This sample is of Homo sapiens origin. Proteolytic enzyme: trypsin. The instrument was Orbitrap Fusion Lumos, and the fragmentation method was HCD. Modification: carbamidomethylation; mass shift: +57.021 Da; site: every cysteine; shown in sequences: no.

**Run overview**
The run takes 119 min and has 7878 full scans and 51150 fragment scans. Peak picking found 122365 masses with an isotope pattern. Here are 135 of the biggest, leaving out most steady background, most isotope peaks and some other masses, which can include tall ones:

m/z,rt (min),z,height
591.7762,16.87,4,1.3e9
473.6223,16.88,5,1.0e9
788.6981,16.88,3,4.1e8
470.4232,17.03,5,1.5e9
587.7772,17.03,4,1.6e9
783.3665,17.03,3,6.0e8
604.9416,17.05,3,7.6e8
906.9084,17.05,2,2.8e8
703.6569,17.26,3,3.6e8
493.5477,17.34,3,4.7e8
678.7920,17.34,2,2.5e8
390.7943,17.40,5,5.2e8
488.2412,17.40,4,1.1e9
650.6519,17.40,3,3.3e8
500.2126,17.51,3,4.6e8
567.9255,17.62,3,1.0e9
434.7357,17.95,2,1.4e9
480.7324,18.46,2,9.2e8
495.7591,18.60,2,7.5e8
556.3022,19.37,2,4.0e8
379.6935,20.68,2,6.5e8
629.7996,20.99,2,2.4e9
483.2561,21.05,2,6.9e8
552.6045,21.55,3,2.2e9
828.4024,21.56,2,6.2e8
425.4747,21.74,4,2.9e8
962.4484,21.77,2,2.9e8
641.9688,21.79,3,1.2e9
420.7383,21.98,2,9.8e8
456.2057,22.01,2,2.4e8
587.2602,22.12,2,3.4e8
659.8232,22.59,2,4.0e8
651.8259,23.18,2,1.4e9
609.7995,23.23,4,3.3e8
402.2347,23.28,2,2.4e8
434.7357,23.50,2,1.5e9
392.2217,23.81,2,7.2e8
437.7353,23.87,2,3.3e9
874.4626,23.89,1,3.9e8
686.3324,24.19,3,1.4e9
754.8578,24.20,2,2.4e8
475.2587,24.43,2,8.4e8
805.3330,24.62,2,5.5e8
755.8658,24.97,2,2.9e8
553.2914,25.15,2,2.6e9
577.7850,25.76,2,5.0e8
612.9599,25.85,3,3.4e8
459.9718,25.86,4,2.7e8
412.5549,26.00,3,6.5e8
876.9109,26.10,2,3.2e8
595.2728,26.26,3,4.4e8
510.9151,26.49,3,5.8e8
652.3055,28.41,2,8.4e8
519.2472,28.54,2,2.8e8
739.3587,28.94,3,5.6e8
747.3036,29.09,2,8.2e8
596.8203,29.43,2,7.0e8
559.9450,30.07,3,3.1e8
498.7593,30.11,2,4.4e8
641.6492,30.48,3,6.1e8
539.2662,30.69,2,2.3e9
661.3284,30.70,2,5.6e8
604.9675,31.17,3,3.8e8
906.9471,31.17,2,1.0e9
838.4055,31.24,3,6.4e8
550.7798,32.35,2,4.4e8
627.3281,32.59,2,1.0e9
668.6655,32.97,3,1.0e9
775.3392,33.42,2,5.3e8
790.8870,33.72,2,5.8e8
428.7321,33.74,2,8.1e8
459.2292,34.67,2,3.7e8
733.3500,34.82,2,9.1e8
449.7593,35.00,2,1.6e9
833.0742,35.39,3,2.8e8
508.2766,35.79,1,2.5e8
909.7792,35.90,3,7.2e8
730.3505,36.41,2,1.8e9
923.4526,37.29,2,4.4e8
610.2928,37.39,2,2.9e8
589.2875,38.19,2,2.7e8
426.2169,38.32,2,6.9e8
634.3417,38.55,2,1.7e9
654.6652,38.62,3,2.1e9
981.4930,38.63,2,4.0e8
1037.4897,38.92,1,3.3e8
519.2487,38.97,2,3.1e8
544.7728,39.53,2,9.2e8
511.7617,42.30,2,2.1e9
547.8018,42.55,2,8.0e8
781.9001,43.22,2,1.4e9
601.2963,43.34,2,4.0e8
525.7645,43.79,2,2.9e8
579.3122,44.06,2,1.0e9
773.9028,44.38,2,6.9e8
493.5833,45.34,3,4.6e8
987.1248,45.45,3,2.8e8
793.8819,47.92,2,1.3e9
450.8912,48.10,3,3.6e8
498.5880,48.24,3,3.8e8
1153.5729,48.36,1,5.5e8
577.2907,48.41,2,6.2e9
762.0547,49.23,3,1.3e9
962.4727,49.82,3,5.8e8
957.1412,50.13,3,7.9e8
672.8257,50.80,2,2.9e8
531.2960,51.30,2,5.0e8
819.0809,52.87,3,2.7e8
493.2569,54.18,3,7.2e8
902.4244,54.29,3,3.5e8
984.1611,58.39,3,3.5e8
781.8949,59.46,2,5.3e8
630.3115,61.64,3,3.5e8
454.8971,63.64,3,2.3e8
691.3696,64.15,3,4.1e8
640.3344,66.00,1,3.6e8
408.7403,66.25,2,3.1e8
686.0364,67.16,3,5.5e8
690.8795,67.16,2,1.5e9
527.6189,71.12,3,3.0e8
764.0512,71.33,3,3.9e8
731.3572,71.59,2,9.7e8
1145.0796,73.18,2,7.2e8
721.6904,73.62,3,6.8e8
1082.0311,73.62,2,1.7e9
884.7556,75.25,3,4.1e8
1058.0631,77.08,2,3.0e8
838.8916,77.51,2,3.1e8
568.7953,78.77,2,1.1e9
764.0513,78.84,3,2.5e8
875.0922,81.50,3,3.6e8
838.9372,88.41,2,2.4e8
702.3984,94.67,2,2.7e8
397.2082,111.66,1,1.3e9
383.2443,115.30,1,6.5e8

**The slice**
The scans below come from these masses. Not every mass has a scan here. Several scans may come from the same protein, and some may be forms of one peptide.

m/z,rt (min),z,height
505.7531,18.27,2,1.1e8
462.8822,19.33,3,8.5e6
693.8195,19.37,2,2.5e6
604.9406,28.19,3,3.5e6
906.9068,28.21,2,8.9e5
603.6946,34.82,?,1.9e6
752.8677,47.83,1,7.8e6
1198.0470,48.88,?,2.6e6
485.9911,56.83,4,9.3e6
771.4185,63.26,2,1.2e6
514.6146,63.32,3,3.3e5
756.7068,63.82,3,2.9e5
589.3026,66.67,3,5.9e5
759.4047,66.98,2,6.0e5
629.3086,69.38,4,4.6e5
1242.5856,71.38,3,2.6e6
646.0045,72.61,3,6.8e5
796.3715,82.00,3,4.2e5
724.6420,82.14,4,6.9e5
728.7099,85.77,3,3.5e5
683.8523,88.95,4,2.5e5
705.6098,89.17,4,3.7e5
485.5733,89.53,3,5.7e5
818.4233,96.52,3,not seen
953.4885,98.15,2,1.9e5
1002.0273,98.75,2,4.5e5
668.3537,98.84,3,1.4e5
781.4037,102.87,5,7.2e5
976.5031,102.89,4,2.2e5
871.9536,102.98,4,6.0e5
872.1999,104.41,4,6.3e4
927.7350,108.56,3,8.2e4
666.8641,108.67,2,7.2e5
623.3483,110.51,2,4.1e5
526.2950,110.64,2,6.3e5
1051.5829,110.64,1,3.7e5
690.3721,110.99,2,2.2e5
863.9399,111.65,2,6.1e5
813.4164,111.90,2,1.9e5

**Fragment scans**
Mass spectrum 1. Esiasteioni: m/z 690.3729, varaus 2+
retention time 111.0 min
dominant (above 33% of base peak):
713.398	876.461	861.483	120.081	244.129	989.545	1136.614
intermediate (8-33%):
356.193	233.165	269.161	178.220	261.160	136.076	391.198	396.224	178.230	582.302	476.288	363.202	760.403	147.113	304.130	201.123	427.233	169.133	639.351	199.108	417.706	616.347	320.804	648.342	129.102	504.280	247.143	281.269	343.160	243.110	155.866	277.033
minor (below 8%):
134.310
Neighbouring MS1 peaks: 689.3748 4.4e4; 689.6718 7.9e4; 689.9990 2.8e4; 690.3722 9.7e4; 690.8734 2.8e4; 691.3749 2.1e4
Best candidate: SGVFLYPFLSHL
Chance of being right: 99%
Source protein: EMILIN-2 (EMILIN2, Q9BXX0)
Explained peaks: y2 (269.161), y3 (356.193), y5 (616.347), y6 (713.398), y7 (876.461), y8 (989.545), y9 (1136.614), b3 (244.129), b4 (391.198), b5 (504.280), a4 (363.202), a5 (476.288), int(LS) (201.123), int(FL-28) (233.165), int(VF) (247.143), int(FL) (261.160), int(PFLSH) (582.302), Imm-F (120.081), Imm-Y (136.076)

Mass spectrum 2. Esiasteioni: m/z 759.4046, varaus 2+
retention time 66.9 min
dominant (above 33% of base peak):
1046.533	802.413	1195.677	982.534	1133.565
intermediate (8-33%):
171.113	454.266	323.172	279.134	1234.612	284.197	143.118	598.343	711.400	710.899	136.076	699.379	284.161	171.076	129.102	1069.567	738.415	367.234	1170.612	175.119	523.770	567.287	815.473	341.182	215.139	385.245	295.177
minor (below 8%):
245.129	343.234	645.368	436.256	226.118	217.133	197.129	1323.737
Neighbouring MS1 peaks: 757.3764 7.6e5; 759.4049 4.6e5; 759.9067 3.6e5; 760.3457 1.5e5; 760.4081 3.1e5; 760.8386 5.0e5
Best candidate: AVLTSPFPASGM(+15.99)PVK
Chance of being right: 65%
Competing matches: AVLTSPFP(+15.99)ASGMPVK, 25%
The doubt is over which residue is modified.
Source protein: Collagen alpha-2(VIII) chain (COL8A2, P25067)
Explained peaks, assuming the first: y3 (343.234), y8 (802.413), y10 (1046.533), y10^2+ (523.770), y11 (1133.565), y11^2+ (567.287), y12 (1234.612), b2 (171.113), b3 (284.197), b4 (385.245), y1-18 (129.102), y8-64 (738.415), y10-64 (982.534), y11-64 (1069.567), y12-64 (1170.612), b4-18 (367.234), b5-18 (454.266), a2 (143.118), int(PV) (197.129), int(LT) (215.139), int(PF-28) (217.133), int(PF) (245.129)

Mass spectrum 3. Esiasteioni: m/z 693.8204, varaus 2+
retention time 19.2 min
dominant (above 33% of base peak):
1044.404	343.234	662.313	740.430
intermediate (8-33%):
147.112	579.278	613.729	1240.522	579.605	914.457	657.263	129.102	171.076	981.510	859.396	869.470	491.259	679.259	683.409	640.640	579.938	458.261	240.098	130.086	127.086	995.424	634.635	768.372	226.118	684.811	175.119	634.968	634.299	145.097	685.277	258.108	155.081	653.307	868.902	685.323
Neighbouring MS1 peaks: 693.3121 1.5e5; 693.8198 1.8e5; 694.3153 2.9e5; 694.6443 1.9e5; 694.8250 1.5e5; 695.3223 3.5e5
Best candidate: GGDCQEGPKDPVK
Chance of being right: 99%
Source protein: EMILIN-2 (EMILIN2, Q9BXX0)
Explained peaks: y1 (147.112), y3 (343.234), y4 (458.261), y6 (683.409), y7 (740.430), y8 (869.470), y10^2+ (579.278), b10 (1044.404), b12 (1240.522), y1-18 (129.102), y1-17 (130.086), precursor-18^2+ (684.811), int(GP-28) (127.086), int(GP) (155.081), int(QE-18) (240.098), int(QE) (258.108)

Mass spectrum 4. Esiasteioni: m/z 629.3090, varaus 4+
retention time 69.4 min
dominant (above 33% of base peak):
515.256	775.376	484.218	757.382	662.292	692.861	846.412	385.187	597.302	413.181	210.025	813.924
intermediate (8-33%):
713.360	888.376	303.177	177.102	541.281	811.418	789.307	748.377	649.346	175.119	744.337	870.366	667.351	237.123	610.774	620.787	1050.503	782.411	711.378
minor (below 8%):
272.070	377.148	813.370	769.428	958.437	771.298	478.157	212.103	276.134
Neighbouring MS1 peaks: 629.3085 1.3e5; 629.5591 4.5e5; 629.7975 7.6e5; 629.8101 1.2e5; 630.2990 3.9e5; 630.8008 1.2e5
Best candidate: GTAM(+15.99)PGEEVLESSQEALHVTERK
Chance of being right: 90%
Source protein: Gremlin-1 (GREM1, O60565)
Explained peaks: y6 (769.428), y11^2+ (649.346), y12^2+ (692.861), y13^2+ (757.382), y14^2+ (813.924), y19^3+ (713.360), b4 (377.148), b8 (789.307), b9 (888.376), y13-18^2+ (748.377), b3-18 (212.103), b8-18 (771.298), b9-18 (870.366)

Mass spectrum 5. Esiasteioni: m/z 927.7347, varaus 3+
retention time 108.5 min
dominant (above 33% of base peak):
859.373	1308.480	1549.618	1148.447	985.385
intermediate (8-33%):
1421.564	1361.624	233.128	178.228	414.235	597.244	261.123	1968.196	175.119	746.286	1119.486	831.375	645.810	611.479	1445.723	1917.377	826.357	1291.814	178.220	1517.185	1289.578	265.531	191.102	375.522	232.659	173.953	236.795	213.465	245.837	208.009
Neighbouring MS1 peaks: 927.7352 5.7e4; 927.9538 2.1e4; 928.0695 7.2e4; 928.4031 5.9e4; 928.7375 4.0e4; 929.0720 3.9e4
Best candidate: GRADDCALPYLGAICYCDLFCN(+0.98)R
Chance of being right: 98%
Source protein: Tubulointerstitial nephritis antigen-like (TINAGL1, Q9GZM7)
Explained peaks: y1 (175.119), y4 (597.244), y7 (985.385), y8 (1148.447), y9 (1308.480), y10 (1421.564), y12 (1549.618), b7 (746.286), b8 (859.373), b10 (1119.486), a8 (831.375), int(PY-28) (233.128), int(PY) (261.123)

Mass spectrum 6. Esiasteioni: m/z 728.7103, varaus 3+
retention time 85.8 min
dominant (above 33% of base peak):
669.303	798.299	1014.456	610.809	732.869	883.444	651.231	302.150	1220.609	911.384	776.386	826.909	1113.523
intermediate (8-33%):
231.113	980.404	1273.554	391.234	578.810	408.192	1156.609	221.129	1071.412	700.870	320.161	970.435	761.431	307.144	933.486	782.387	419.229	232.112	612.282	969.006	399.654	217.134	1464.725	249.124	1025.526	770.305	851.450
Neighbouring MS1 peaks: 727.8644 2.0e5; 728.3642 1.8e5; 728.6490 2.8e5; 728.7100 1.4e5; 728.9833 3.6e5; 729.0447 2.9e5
Best candidate: FTAVLTSPFPASGM(+15.99)PVKFDR
Chance of being right: 70%
Competing matches: FTAVLTSPFP(+15.99)ASGMPVKFDR, 15%
The doubt is over which residue is modified.
Source protein: Collagen alpha-2(VIII) chain (COL8A2, P25067)
Explained peaks, assuming the first: y6 (761.431), y11 (1220.609), y11^2+ (610.809), y13 (1464.725), y13^2+ (732.869), y14^2+ (776.386), y15^2+ (826.909), y16^2+ (883.444), b2 (249.124), b3 (320.161), b4 (419.229), y11-64 (1156.609), y11-64^2+ (578.810), y13-64^2+ (700.870), y16-64^2+ (851.450), b2-18 (231.113), b3-18 (302.150), a2 (221.129), a4 (391.234)

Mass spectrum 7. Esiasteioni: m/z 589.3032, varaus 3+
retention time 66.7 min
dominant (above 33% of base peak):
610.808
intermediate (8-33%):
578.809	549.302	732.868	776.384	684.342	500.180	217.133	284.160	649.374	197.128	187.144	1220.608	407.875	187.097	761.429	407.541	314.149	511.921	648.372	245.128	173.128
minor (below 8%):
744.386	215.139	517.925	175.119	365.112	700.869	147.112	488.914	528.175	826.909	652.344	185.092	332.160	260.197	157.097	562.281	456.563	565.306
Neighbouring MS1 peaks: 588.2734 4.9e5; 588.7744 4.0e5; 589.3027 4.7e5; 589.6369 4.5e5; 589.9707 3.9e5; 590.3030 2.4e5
Best candidate: LTSPFPASGM(+15.99)PVKFDR
Chance of being right: 95%
Source protein: Collagen alpha-2(VIII) chain (COL8A2, P25067)
Explained peaks: y1 (175.119), y4 (565.306), y6 (761.429), y10^2+ (562.281), y11 (1220.608), y11^2+ (610.808), y12^2+ (684.342), y13^2+ (732.868), y13^3+ (488.914), y14^2+ (776.384), y14^3+ (517.925), y15^2+ (826.909), b2 (215.139), y11-64^2+ (578.809), y12-64^2+ (652.344), y13-64^2+ (700.869), y14-64^2+ (744.386), b2-18 (197.128), b3-18 (284.160), a2 (187.144), int(SP-28) (157.097), int(SP) (185.092), int(PF-28) (217.133), int(PF) (245.128), int(SPF-18) (314.149), int(SPF) (332.160)

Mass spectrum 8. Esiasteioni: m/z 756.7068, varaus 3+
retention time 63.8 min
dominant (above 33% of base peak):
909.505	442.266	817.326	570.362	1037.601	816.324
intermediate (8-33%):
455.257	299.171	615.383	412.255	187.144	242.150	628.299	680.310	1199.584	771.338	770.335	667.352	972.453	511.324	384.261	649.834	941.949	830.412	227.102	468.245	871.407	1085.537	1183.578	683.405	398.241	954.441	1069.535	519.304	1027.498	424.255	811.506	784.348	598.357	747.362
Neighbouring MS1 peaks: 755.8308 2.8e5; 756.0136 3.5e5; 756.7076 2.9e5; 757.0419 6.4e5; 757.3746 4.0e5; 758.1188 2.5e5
Best candidate: KFTTMM(+31.99)VTLNCPELQPPTK
Chance of being right: 25%
Competing matches: KFTTM(+31.99)MVTLNCPELQPPTK, 15%
The doubt is over which residue is modified.
Source protein: Gremlin-1 (GREM1, O60565), if the peptide is right
Explained peaks, assuming the first: y4 (442.266), y6 (683.405), y8 (909.505), y8^2+ (455.257), y9 (1069.535), y10 (1183.578), y14^2+ (830.412), b7 (871.407), b8 (972.453), b9 (1085.537), b10 (1199.584), b11^2+ (680.310), y4-18 (424.255), b8-18 (954.441), b13-18^2+ (784.348), int(PE) (227.102), int(LQ) (242.150), int(PELQ) (468.245)

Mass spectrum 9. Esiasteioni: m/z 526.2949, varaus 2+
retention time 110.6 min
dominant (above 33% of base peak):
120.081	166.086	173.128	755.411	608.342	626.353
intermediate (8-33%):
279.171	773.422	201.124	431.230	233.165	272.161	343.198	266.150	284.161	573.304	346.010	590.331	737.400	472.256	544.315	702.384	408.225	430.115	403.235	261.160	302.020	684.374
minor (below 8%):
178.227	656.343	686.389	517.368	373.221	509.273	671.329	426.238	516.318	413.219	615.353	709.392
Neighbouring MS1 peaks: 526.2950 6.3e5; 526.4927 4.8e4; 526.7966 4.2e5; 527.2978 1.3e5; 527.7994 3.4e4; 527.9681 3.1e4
Best candidate: TVAAPSVFIF
Chance of being right: 99%
Source protein: Immunoglobulin kappa light chain (P0DOX7) (or a close relative)
Explained peaks: y1 (166.086), y2 (279.171), y3 (426.238), y6 (709.392), b2 (201.124), b3 (272.161), b4 (343.198), b7 (626.353), b8 (773.422), y2-18 (261.160), y3-18 (408.225), b6-18 (509.273), b7-18 (608.342), b8-18 (755.411), a2 (173.128), int(PSV-18) (266.150), int(PSV) (284.161), int(PSVF) (431.230), int(PSVFI) (544.315), Imm-F (120.081)

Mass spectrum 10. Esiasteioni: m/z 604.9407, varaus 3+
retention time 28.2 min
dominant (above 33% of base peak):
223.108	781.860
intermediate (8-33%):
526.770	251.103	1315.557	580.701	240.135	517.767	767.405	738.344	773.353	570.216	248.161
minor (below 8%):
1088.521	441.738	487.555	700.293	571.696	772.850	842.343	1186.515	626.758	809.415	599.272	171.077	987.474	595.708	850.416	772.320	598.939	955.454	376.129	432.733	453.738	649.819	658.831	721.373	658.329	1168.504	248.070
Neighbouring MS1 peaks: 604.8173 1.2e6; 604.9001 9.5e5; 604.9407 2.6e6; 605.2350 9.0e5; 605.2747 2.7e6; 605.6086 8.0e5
Best candidate: SYSCQVTHEGSTVEKT
Chance of being right: 99%
Source protein: Immunoglobulin lambda constant 2 (IGLC2, P0DOY2) (or a close relative)
Explained peaks: y2 (248.161), y7 (721.373), y8 (850.416), y9 (987.474), y10 (1088.521), y12^2+ (658.329), y13^2+ (738.344), y14^2+ (781.860), b2 (251.103), y12-17^2+ (649.819), y14-18^2+ (772.850), y14-17^2+ (773.353), a2 (223.108), precursor-18^3+ (598.939), int(SC) (248.070), int(SCQ) (376.129), precursor-18^3+ isotope (599.272), y12^2+ isotope (658.831)

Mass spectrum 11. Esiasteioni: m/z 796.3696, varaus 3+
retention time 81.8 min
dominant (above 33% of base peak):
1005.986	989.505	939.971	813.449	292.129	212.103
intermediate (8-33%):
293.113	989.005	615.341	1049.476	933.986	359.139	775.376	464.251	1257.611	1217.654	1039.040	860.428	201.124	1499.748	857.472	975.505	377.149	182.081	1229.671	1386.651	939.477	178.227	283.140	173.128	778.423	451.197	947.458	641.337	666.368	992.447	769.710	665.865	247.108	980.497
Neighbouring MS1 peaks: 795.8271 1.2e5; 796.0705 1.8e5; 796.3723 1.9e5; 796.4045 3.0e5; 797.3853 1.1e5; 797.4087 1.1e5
Best candidate: GTAM(+15.99)PGEEVLESSQ(+0.98)EALHVTER
Chance of being right: 55%
Source protein: Gremlin-1 (GREM1, O60565), if the peptide is right
Explained peaks: y5 (641.337), y11 (1257.611), y12 (1386.651), y13 (1499.748), y18^2+ (1005.986), b4 (377.149), b3-18 (212.103), b4-18 (359.139)

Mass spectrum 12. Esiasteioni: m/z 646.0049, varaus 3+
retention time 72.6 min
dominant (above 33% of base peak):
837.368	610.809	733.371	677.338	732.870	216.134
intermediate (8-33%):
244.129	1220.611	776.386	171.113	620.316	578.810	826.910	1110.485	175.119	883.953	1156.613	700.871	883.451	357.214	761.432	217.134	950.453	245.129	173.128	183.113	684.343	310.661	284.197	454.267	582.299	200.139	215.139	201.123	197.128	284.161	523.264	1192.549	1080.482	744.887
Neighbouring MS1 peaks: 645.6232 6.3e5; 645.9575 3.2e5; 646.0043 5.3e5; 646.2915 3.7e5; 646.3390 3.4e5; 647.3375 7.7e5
Compared with scan 7, this peptide measures about 170.11 Da heavier. Shared peaks include that scan's y1, y6, y11, y11^2+, y12^2+, y13^2+, y14^2+ and y15^2+.
Best candidate: AVLTSPFPASGM(+15.99)PVKFDR
Chance of being right: 75%
Competing matches: AVLTSPFP(+15.99)ASGMPVKFDR, 15%
The doubt is over which residue is modified.
Source protein: Collagen alpha-2(VIII) chain (COL8A2, P25067)
Explained peaks, assuming the first: y1 (175.119), y6 (761.432), y11 (1220.611), y11^2+ (610.809), y12^2+ (684.343), y13^2+ (732.870), y14^2+ (776.386), y15^2+ (826.910), y16^2+ (883.451), b2 (171.113), b3 (284.197), y11-64 (1156.613), y11-64^2+ (578.810), y13-64^2+ (700.871), b5-18 (454.267), y13^2+ isotope (733.371), y16^2+ isotope (883.953)

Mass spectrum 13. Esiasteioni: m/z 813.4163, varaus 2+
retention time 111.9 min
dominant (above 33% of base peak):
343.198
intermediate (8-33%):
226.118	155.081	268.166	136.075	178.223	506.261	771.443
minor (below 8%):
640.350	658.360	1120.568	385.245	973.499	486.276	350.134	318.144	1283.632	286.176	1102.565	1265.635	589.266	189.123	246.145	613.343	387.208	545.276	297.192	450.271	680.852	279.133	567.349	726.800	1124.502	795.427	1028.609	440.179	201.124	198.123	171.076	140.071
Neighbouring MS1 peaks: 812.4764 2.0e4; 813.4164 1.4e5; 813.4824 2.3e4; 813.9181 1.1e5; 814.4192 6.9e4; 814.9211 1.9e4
Best candidate: ATLVCLISDFYPGAV
Chance of being right: 99%
Source protein: Immunoglobulin lambda constant 2 (IGLC2, P0DOY2) (or a close relative)
Explained peaks: y2 (189.123), y3 (246.145), y4 (343.198), y5 (506.261), b3 (286.176), b4 (385.245), b5 (545.276), b6 (658.360), b7 (771.443), b9 (973.499), b10 (1120.568), b11 (1283.632), b2-18 (155.081), b3-18 (268.166), b6-18 (640.350), b10-18 (1102.565), b11-18 (1265.635), int(IS) (201.124), int(PGA) (226.118), int(YPG) (318.144), int(SDF) (350.134), int(CLI) (387.208), int(LVCL) (486.276), Imm-Y (136.075)

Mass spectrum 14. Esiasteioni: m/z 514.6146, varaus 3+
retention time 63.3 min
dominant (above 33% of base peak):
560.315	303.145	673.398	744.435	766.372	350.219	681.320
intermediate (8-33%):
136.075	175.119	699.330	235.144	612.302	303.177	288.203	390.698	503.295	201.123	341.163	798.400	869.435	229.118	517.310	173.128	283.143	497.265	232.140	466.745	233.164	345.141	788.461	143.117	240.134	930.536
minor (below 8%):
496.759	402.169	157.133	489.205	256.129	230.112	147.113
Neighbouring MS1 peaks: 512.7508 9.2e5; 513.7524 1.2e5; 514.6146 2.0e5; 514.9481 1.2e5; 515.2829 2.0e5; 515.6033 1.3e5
Best candidate: TQDPAVSVALGQTVR
Chance of being right: 99%
Source protein: Immunoglobulin lambda variable 3-19 (IGLV3-19, P01714)
Explained peaks: y1 (175.119), y4 (503.295), y5 (560.315), y6 (673.398), y7 (744.435), y9 (930.536), b2 (230.112), b3 (345.141), b6 (612.302), b7 (699.330), b8 (798.400), b9 (869.435), b7-18 (681.320), int(TV-28) (173.128), int(TV) (201.123)

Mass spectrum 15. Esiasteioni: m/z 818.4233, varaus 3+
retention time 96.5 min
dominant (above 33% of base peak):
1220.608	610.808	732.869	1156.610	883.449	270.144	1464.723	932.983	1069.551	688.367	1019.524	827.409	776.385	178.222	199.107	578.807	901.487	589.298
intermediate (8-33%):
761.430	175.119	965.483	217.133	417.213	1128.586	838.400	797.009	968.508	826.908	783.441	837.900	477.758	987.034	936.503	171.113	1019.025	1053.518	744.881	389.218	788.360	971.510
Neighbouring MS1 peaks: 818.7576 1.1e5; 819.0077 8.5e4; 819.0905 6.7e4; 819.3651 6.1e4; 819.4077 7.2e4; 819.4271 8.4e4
Against scan 7, this peptide measures about 687.36 Da heavier. Shared peaks include that scan's y1, y6, y11, y11^2+, y13^2+, y14^2+ and y15^2+.
Best candidate: TPAFTAVLTSPFPASGM(+15.99)PVKFDR
Chance of being right: 90%
Source protein: Collagen alpha-2(VIII) chain (COL8A2, P25067)
Explained peaks: y1 (175.119), y6 (761.430), y8 (965.483), y11 (1220.608), y11^2+ (610.808), y13 (1464.723), y13^2+ (732.869), y14^2+ (776.385), y15^2+ (826.908), y16^2+ (883.449), y17^2+ (932.983), y18^2+ (968.508), y19^2+ (1019.025), b2 (199.107), b3 (270.144), b4 (417.213), b6 (589.298), b7 (688.367), y8-64 (901.487), y11-64 (1156.610), y11-64^2+ (578.807), y18-64^2+ (936.503), b8-18 (783.441), b10-18 (971.510), a2 (171.113), a4 (389.218), y15^2+ isotope (827.409), y19^2+ isotope (1019.524)

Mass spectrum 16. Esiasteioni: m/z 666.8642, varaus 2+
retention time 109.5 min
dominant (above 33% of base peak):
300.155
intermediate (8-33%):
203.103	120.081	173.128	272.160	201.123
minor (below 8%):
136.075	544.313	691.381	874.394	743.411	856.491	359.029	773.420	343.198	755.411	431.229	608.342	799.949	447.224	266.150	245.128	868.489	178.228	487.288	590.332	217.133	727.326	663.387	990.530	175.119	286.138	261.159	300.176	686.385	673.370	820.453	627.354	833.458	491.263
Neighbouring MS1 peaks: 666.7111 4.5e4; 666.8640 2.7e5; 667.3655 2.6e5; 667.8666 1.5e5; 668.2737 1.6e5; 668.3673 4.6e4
Relative to scan 9, the neutral mass is about 281.14 Da heavier. Recurring here: scan 9's b2, b3, b4 and b8. Shifted by that mass: scan 9's y1 to 447.224 (y4 here), y6 to 990.530 (y9 here).
Best candidate: TVAAPSVFIFPPS
Chance of being right: 99%
Source protein: Immunoglobulin kappa light chain (P0DOX7) (or a close relative)
Explained peaks: y2 (203.103), y3 (300.155), y4 (447.224), y9 (990.530), b2 (201.123), b3 (272.160), b4 (343.198), b8 (773.420), b7-18 (608.342), b8-18 (755.411), b9-18 (868.489), a2 (173.128), int(FP-28) (217.133), int(FP) (245.128), int(FI) (261.159), int(PSVF) (431.229), int(PSVFI) (544.313), int(PSVFIF) (691.381), Imm-F (120.081)

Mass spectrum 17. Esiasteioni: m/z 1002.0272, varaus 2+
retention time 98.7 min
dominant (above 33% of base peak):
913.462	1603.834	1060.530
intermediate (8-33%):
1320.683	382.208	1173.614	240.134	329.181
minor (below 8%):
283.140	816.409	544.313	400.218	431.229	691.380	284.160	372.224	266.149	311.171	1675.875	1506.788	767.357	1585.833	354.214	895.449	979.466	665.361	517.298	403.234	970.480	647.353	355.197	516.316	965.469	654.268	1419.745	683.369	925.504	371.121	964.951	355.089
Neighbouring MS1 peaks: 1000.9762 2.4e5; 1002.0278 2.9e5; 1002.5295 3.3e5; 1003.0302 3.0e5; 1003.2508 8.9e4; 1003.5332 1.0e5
Best candidate: GTVAAPSVFIFPPSDEQLK
Chance of being right: 99%
Source protein: Immunoglobulin kappa light chain (P0DOX7)
Explained peaks: y4 (517.298), y7 (816.409), y8 (913.462), y9 (1060.530), y10 (1173.614), y11 (1320.683), y12 (1419.745), y13 (1506.788), y14 (1603.834), b4 (329.181), b5 (400.218), b8 (683.369), y8-18 (895.449), y14-18 (1585.833), b3-18 (240.134), b4-18 (311.171), b5-18 (382.208), b8-18 (665.361), b10-18 (925.504), a5 (372.224), int(PSV-18) (266.149), int(PSV) (284.160), int(APSV) (355.197), int(PSVF) (431.229), int(PSVFI) (544.313), int(PPSDEQ) (654.268), int(PSVFIF) (691.380)

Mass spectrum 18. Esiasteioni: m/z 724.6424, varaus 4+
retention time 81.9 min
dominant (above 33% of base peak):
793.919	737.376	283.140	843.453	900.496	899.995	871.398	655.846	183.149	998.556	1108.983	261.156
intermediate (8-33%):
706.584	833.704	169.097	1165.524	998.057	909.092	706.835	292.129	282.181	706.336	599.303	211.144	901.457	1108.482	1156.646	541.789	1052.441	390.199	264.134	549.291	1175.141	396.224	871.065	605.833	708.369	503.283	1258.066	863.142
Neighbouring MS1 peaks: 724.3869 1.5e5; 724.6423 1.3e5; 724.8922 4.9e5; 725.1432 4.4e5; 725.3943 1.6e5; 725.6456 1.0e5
Best candidate: YQQKPGQAPVLVIYGKNNRPSGIPDR
Chance of being right: 90%
Source protein: Immunoglobulin lambda variable 3-19 (IGLV3-19, P01714)
Explained peaks: y12^2+ (655.846), y13^2+ (737.376), y14^2+ (793.919), y15^2+ (843.453), y16^2+ (899.995), y18^2+ (998.057), b2 (292.129), b8 (901.457), b10^2+ (549.291), b11^2+ (605.833), a2 (264.134), int(PGQ) (283.140), int(QAPV) (396.224), y16^2+ isotope (900.496), y18^2+ isotope (998.556)

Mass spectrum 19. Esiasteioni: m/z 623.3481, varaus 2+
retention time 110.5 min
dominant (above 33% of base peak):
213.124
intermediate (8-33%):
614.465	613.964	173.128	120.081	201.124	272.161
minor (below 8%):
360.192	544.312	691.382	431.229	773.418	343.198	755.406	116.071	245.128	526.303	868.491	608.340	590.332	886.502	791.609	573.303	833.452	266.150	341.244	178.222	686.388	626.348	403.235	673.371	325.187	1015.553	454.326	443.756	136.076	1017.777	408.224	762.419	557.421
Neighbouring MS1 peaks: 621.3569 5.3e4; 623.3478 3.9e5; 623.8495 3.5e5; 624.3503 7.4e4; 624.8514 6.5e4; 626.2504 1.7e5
Against scan 16, this peptide measures about 87.03 Da lighter. Recurring here: that scan's b2, b3, b4 and b8. Shifted by that mass: that scan's y2 to 116.071 (y1 here), y3 to 213.124 (y2 here), y4 to 360.192 (y3 here).
Best candidate: TVAAPSVFIFPP
Chance of being right: 99%
Source protein: Immunoglobulin kappa light chain (P0DOX7) (or a close relative)
Explained peaks: y1 (116.071), y2 (213.124), y3 (360.192), b2 (201.124), b3 (272.161), b4 (343.198), b7 (626.348), b8 (773.418), b9 (886.502), b4-18 (325.187), b7-18 (608.340), b8-18 (755.406), b9-18 (868.491), b10-18 (1015.553), a2 (173.128), int(FP) (245.128), int(PSVF) (431.229), int(PSVFI) (544.312), int(PSVFIF) (691.382), Imm-F (120.081)

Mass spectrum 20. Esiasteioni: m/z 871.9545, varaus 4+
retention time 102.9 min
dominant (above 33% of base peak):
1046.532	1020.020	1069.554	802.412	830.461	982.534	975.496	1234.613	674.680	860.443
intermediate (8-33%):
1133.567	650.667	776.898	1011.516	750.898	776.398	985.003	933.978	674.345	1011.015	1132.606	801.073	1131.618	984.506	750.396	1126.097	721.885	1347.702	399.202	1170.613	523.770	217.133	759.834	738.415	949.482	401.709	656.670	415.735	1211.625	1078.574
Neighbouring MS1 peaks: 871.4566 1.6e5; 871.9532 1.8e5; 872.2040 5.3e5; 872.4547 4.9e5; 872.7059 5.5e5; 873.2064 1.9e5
Best candidate: GGKPQFGLGELSAHATPAFTAVLTSPFPASGM(+15.99)PVK
Chance of being right: 90%
Source protein: Collagen alpha-2(VIII) chain (COL8A2, P25067)
Explained peaks: y8 (802.412), y8^2+ (401.709), y9 (949.482), y10 (1046.532), y10^2+ (523.770), y11 (1133.567), y12 (1234.613), y13 (1347.702), y24^3+ (801.073), b16^2+ (776.398), b18^2+ (860.443), b19^2+ (933.978), b20^2+ (984.506), b20^3+ (656.670), b21^2+ (1020.020), b22^2+ (1069.554), b23^2+ (1126.097), y8-64 (738.415), y10-64 (982.534), y12-64 (1170.613), y15-18^2+ (750.396), y15-17^2+ (750.898), b20-18^2+ (975.496), b21-18^2+ (1011.015), b21-17^2+ (1011.516), b25-17^2+ (1211.625), b16^2+ isotope (776.898), b20^2+ isotope (985.003)

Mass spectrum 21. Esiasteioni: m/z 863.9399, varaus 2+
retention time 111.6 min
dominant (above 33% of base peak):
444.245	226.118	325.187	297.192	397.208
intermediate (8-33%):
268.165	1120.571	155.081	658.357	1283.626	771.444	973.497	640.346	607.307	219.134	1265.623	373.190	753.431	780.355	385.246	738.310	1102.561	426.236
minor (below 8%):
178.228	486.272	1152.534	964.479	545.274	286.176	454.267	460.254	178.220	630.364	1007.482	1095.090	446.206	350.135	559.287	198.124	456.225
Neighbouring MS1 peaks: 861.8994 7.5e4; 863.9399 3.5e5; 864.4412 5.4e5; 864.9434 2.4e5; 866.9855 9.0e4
Relative to scan 13, this peptide measures about 101.05 Da heavier. Shared peaks include that scan's b3, b4, b5, b6, b7, b9, b10 and b11. Moved by the same mass: that scan's y4 to 444.245 (y5 here), y5 to 607.307 (y6 here).
Best candidate: ATLVCLISDFYPGAVT
Chance of being right: 99%
Source protein: Immunoglobulin lambda constant 2 (IGLC2, P0DOY2) (or a close relative)
Explained peaks: y2 (219.134), y5 (444.245), y6 (607.307), b3 (286.176), b4 (385.246), b5 (545.274), b6 (658.357), b7 (771.444), b9 (973.497), b10 (1120.571), b11 (1283.626), y5-18 (426.236), b2-18 (155.081), b3-18 (268.165), b6-18 (640.346), b7-18 (753.431), b10-18 (1102.561), b11-18 (1265.623), a6 (630.364), int(PGA) (226.118), int(PGAV) (325.187), int(SDF) (350.135), int(LVC) (373.190), int(LVCL) (486.272)

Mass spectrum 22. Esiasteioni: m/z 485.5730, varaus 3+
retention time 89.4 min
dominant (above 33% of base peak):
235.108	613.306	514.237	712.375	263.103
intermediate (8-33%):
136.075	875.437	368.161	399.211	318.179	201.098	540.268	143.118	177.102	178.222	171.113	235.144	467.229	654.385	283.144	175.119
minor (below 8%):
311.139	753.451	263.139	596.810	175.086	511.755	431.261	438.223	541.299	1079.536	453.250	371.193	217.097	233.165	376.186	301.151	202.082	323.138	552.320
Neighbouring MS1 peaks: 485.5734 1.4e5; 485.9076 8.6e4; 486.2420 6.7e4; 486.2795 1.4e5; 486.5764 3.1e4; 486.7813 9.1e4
Best candidate: DFLGFYVVDSHR
Chance of being right: 99%
Source protein: Inter-alpha-trypsin inhibitor heavy chain H3 (ITIH3, Q06033)
Explained peaks: y1 (175.119), y3 (399.211), y4 (514.237), y5 (613.306), y6 (712.375), y7 (875.437), y7^2+ (438.223), y8^2+ (511.755), y9 (1079.536), y9^2+ (540.268), y10^2+ (596.810), b2 (263.103), b3 (376.186), a2 (235.108), int(LG-28) (143.118), int(LG) (171.113), int(YV-28) (235.144), int(YV) (263.139), int(FY-28) (283.144), int(FY) (311.139), int(FLG) (318.179), int(GFY) (368.161), int(GFYV) (467.229), Imm-Y (136.075)

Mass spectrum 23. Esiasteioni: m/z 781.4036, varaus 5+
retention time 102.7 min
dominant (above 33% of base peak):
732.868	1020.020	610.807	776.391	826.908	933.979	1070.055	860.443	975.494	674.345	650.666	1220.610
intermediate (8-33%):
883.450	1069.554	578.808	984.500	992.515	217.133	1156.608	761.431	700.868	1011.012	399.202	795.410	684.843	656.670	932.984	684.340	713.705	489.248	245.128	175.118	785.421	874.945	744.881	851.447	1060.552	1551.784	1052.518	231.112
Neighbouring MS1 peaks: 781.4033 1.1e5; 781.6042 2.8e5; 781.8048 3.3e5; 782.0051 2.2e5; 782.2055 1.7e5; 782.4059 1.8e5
Relative to scan 20, this peptide measures about 418.19 Da heavier. The peaks in common include scan 20's b16^2+, b18^2+, b19^2+, b20^2+, b20^3+, b21^2+ and b22^2+. Shifted by that mass, divided by the ion's charge: scan 20's y8 to 1220.610 (y11 here), y8^2+ to 610.807 (y11^2+ here), y10^2+ to 732.868 (y13^2+ here).
Best candidate: GGKPQFGLGELSAHATPAFTAVLTSPFPASGM(+15.99)PVKFDR
Chance of being right: 90%
Source protein: Collagen alpha-2(VIII) chain (COL8A2, P25067)
Explained peaks: y1 (175.118), y6 (761.431), y9 (1052.518), y11 (1220.610), y11^2+ (610.807), y12^2+ (684.340), y13^2+ (732.868), y15^2+ (826.908), y16^2+ (883.450), y17^2+ (932.984), b16 (1551.784), b16^2+ (776.391), b18^2+ (860.443), b19^2+ (933.979), b20^2+ (984.500), b20^3+ (656.670), b21^2+ (1020.020), b22^2+ (1069.554), y11-64 (1156.608), y11-64^2+ (578.808), y13-64^2+ (700.868), y16-64^2+ (851.447), b20-18^2+ (975.494), b21-18^2+ (1011.012), b22-18^2+ (1060.552), int(PF-28) (217.133), int(PF) (245.128), y12^2+ isotope (684.843), b22^2+ isotope (1070.055)

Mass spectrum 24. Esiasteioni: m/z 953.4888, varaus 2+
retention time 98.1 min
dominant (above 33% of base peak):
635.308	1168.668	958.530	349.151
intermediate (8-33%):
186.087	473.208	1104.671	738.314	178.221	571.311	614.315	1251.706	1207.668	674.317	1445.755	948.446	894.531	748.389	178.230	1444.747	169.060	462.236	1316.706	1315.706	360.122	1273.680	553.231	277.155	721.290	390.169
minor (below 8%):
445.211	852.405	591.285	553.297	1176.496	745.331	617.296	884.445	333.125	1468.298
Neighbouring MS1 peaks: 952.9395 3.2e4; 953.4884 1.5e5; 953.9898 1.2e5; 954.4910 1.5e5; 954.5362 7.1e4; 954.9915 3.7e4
Best candidate: GQYLEM(+15.99)PLPLLPM(+31.99)DLK
Chance of being right: 85%
Source protein: Collagen alpha-2(VIII) chain (COL8A2, P25067)
Explained peaks: y5 (635.308), y6 (748.389), y8 (958.530), y10 (1168.668), y11 (1315.706), y12 (1444.747), b2 (186.087), b3 (349.151), b4 (462.236), b5 (591.285), b6 (738.314), b8 (948.446), y5-18 (617.296), y11-64 (1251.706), b2-17 (169.060), b4-17 (445.211), b6-64 (674.317), b6-17 (721.290), b11-64 (1207.668), int(YL) (277.155), int(LEM(+15.99)) (390.169), int(YLEM(+15.99)) (553.231), y11 isotope (1316.706), y12 isotope (1445.755)

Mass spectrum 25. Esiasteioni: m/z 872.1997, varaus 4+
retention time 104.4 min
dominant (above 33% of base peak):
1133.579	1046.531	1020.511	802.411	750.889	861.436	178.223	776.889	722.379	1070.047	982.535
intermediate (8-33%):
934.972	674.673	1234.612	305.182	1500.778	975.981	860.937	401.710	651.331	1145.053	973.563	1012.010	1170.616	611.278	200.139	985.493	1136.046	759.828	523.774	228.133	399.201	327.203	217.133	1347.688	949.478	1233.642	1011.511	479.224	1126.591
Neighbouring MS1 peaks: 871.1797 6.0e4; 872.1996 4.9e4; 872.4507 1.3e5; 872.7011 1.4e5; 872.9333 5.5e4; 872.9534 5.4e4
Best candidate: GGKPQ(+0.98)FGLGELSAHATPAFTAVLTSPFPASGM(+15.99)PVK
Chance of being right: 45%
Competing matches: GGKPQ(+0.98)FGLGELSAHATPAFTAVLTSPFP(+15.99)ASGMPVK, 15%; GGKPQ(+0.98)FGLGELSAHATPAFTAVLTSPFPASGMP(+15.99)VK, 15%
The doubt is over which residue is modified.
Source protein: Collagen alpha-2(VIII) chain (COL8A2, P25067), if the peptide is right
Explained peaks, assuming the first: y8 (802.411), y8^2+ (401.710), y9 (949.478), y10 (1046.531), y10^2+ (523.774), y12 (1234.612), y13 (1347.688), b16^2+ (776.889), b18^2+ (860.937), b21^2+ (1020.511), b22^2+ (1070.047), b23^2+ (1126.591), y10-64 (982.535), y12-64 (1170.616), y15-17 (1500.778), y15-17^2+ (750.889), b20-18^2+ (975.981), b21-18^2+ (1011.511), b21-17^2+ (1012.010), int(GLG) (228.133), b18^2+ isotope (861.436)

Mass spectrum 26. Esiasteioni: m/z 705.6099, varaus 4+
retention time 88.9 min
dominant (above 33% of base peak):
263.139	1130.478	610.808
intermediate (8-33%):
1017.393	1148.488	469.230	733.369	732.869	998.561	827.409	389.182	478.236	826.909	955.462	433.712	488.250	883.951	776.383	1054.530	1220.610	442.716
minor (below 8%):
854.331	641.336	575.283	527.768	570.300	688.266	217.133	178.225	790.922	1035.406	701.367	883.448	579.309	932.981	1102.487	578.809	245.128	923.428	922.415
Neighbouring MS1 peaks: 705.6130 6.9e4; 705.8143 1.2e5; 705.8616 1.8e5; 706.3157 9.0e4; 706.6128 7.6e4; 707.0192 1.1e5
Against scan 15, this peptide measures about 366.16 Da heavier. The peaks in common include that scan's y11, y11^2+, y13^2+, y14^2+, y15^2+, y16^2+ and y17^2+. Moved by the same mass: scan 15's b6 to 955.462 (b10 here), b7 to 1054.530 (b11 here).
Best candidate: SAHATPAFTAVLTSPFPASGM(+15.99)PVKFDR
Chance of being right: 60%
Competing matches: SAHATPAFTAVLTSPFP(+15.99)ASGMPVKFDR, 15%; SAHATPAFTAVLTSPFPASGMP(+15.99)VKFDR, 15%
The doubt is over which residue is modified.
Source protein: Collagen alpha-2(VIII) chain (COL8A2, P25067)
Explained peaks, assuming the first: y11 (1220.610), y11^2+ (610.808), y13^2+ (732.869), y14^2+ (776.383), y15^2+ (826.909), y16^2+ (883.448), y17^2+ (932.981), b9^2+ (442.716), b10 (955.462), b10^2+ (478.236), b11 (1054.530), b11^2+ (527.768), y11-64^2+ (578.809), b9-18^2+ (433.712), b10-18^2+ (469.230), int(PAFTA) (488.250), y11-64^2+ isotope (579.309), y13^2+ isotope (733.369), y15^2+ isotope (827.409), y16^2+ isotope (883.951)

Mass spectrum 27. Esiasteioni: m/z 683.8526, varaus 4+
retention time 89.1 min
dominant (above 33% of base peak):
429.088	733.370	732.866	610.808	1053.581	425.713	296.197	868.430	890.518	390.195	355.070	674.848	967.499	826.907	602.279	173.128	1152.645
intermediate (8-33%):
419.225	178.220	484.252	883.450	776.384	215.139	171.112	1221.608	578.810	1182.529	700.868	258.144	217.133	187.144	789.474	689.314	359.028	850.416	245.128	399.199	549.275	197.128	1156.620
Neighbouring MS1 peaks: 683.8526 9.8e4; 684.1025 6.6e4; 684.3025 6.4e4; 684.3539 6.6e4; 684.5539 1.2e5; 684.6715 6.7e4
Relative to scan 15, the neutral mass is about 279.13 Da heavier. Shared peaks include that scan's y11^2+, y13^2+, y14^2+, y15^2+ and y16^2+. Shifted by that mass: scan 15's b3 to 549.275 (b6 here), b6 to 868.430 (b9 here), b7 to 967.499 (b10 here).
Best candidate: AHATPAFTAVLTSPFPASGM(+15.99)PVKFDR
Chance of being right: 60%
Competing matches: AHATPAFTAVLTSPFP(+15.99)ASGMPVKFDR, 15%; AHATPAFTAVLTSPFPASGMP(+15.99)VKFDR, 15%
The doubt is over which residue is modified.
Source protein: Collagen alpha-2(VIII) chain (COL8A2, P25067)
Explained peaks, assuming the first: y11^2+ (610.808), y13^2+ (732.866), y14^2+ (776.384), y15^2+ (826.907), y16^2+ (883.450), b6 (549.275), b8^2+ (399.199), b9 (868.430), b10 (967.499), b10^2+ (484.252), y11-64^2+ (578.810), y13-64^2+ (700.868), b8-18^2+ (390.195), b9-18 (850.416), b9-18^2+ (425.713), int(FTAV) (419.225), y13^2+ isotope (733.370)

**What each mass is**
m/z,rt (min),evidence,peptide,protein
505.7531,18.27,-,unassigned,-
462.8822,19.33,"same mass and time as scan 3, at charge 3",GGDCQEGPKDPVK,EMILIN2
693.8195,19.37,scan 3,GGDCQEGPKDPVK,EMILIN2
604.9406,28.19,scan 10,SYSCQVTHEGSTVEKT,IGLC2 (or a close relative)
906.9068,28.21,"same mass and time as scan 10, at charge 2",SYSCQVTHEGSTVEKT,IGLC2 (or a close relative)
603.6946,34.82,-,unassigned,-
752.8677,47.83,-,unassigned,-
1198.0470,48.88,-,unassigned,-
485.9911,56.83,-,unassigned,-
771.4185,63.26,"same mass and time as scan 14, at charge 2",TQDPAVSVALGQTVR,IGLV3-19
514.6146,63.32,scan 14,TQDPAVSVALGQTVR,IGLV3-19
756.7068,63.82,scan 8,KFTTMM(+31.99)VTLNCPELQPPTK (only a guess),"GREM1, if the peptide is right"
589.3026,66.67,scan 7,LTSPFPASGM(+15.99)PVKFDR,COL8A2
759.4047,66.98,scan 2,AVLTSPFPASGM(+15.99)PVK (site uncertain),COL8A2
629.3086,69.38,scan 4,GTAM(+15.99)PGEEVLESSQEALHVTERK,GREM1
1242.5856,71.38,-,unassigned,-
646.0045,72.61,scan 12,AVLTSPFPASGM(+15.99)PVKFDR (site uncertain),COL8A2
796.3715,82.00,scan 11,GTAM(+15.99)PGEEVLESSQ(+0.98)EALHVTER (uncertain),"GREM1, if the peptide is right"
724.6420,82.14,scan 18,YQQKPGQAPVLVIYGKNNRPSGIPDR,IGLV3-19
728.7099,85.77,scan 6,FTAVLTSPFPASGM(+15.99)PVKFDR (site uncertain),COL8A2
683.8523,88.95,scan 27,AHATPAFTAVLTSPFPASGM(+15.99)PVKFDR (site uncertain),COL8A2
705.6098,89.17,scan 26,SAHATPAFTAVLTSPFPASGM(+15.99)PVKFDR (site uncertain),COL8A2
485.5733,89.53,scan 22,DFLGFYVVDSHR,ITIH3
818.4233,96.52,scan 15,TPAFTAVLTSPFPASGM(+15.99)PVKFDR,COL8A2
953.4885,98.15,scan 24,GQYLEM(+15.99)PLPLLPM(+31.99)DLK,COL8A2
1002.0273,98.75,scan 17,GTVAAPSVFIFPPSDEQLK,Immunoglobulin kappa light chain (P0DOX7)
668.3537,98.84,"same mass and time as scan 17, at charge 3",GTVAAPSVFIFPPSDEQLK,Immunoglobulin kappa light chain (P0DOX7)
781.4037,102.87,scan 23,GGKPQFGLGELSAHATPAFTAVLTSPFPASGM(+15.99)PVKFDR,COL8A2
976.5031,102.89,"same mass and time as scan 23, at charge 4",GGKPQFGLGELSAHATPAFTAVLTSPFPASGM(+15.99)PVKFDR,COL8A2
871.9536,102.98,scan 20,GGKPQFGLGELSAHATPAFTAVLTSPFPASGM(+15.99)PVK,COL8A2
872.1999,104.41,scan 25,GGKPQ(+0.98)FGLGELSAHATPAFTAVLTSPFPASGM(+15.99)PVK (only a guess),"COL8A2, if the peptide is right"
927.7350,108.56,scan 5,GRADDCALPYLGAICYCDLFCN(+0.98)R,TINAGL1
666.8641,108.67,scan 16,TVAAPSVFIFPPS,Immunoglobulin kappa light chain (P0DOX7) (or a close relative)
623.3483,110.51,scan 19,TVAAPSVFIFPP,Immunoglobulin kappa light chain (P0DOX7) (or a close relative)
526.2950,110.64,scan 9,TVAAPSVFIF,Immunoglobulin kappa light chain (P0DOX7) (or a close relative)
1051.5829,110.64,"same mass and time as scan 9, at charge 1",TVAAPSVFIF,Immunoglobulin kappa light chain (P0DOX7) (or a close relative)
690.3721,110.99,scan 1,SGVFLYPFLSHL,EMILIN2
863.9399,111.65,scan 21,ATLVCLISDFYPGAVT,IGLC2 (or a close relative)
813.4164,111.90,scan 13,ATLVCLISDFYPGAV,IGLC2 (or a close relative)

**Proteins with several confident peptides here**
- Scans 1 and 3: 2 peptides of EMILIN-2 (EMILIN2, Q9BXX0). These scans cover residues 115-127 and 1042-1053 of its 1053 residues.
- Scans 2, 6, 7, 12, 15, 20, 23, 24, 26 and 27: 10 peptides of Collagen alpha-2(VIII) chain (COL8A2, P25067). These scans cover residues 61-76 and 559-596 of its 703 residues. Scan 25 may belong here too.
- Scans 9, 16, 17 and 19: 4 peptides of Immunoglobulin kappa light chain (P0DOX7). These scans cover residues 108-126 of its 214 residues. 3 of the peptides could also come from a close relative.
- Scans 10, 13 and 21: 3 peptides of Immunoglobulin lambda constant 2 (IGLC2, P0DOY2). These scans cover residues 24-39 and 84-99 of its 106 residues. Each could also come from a close relative.
- Scans 14 and 18: 2 peptides of Immunoglobulin lambda variable 3-19 (IGLV3-19, P01714). These scans cover residues 24-38 and 54-79 of its 112 residues.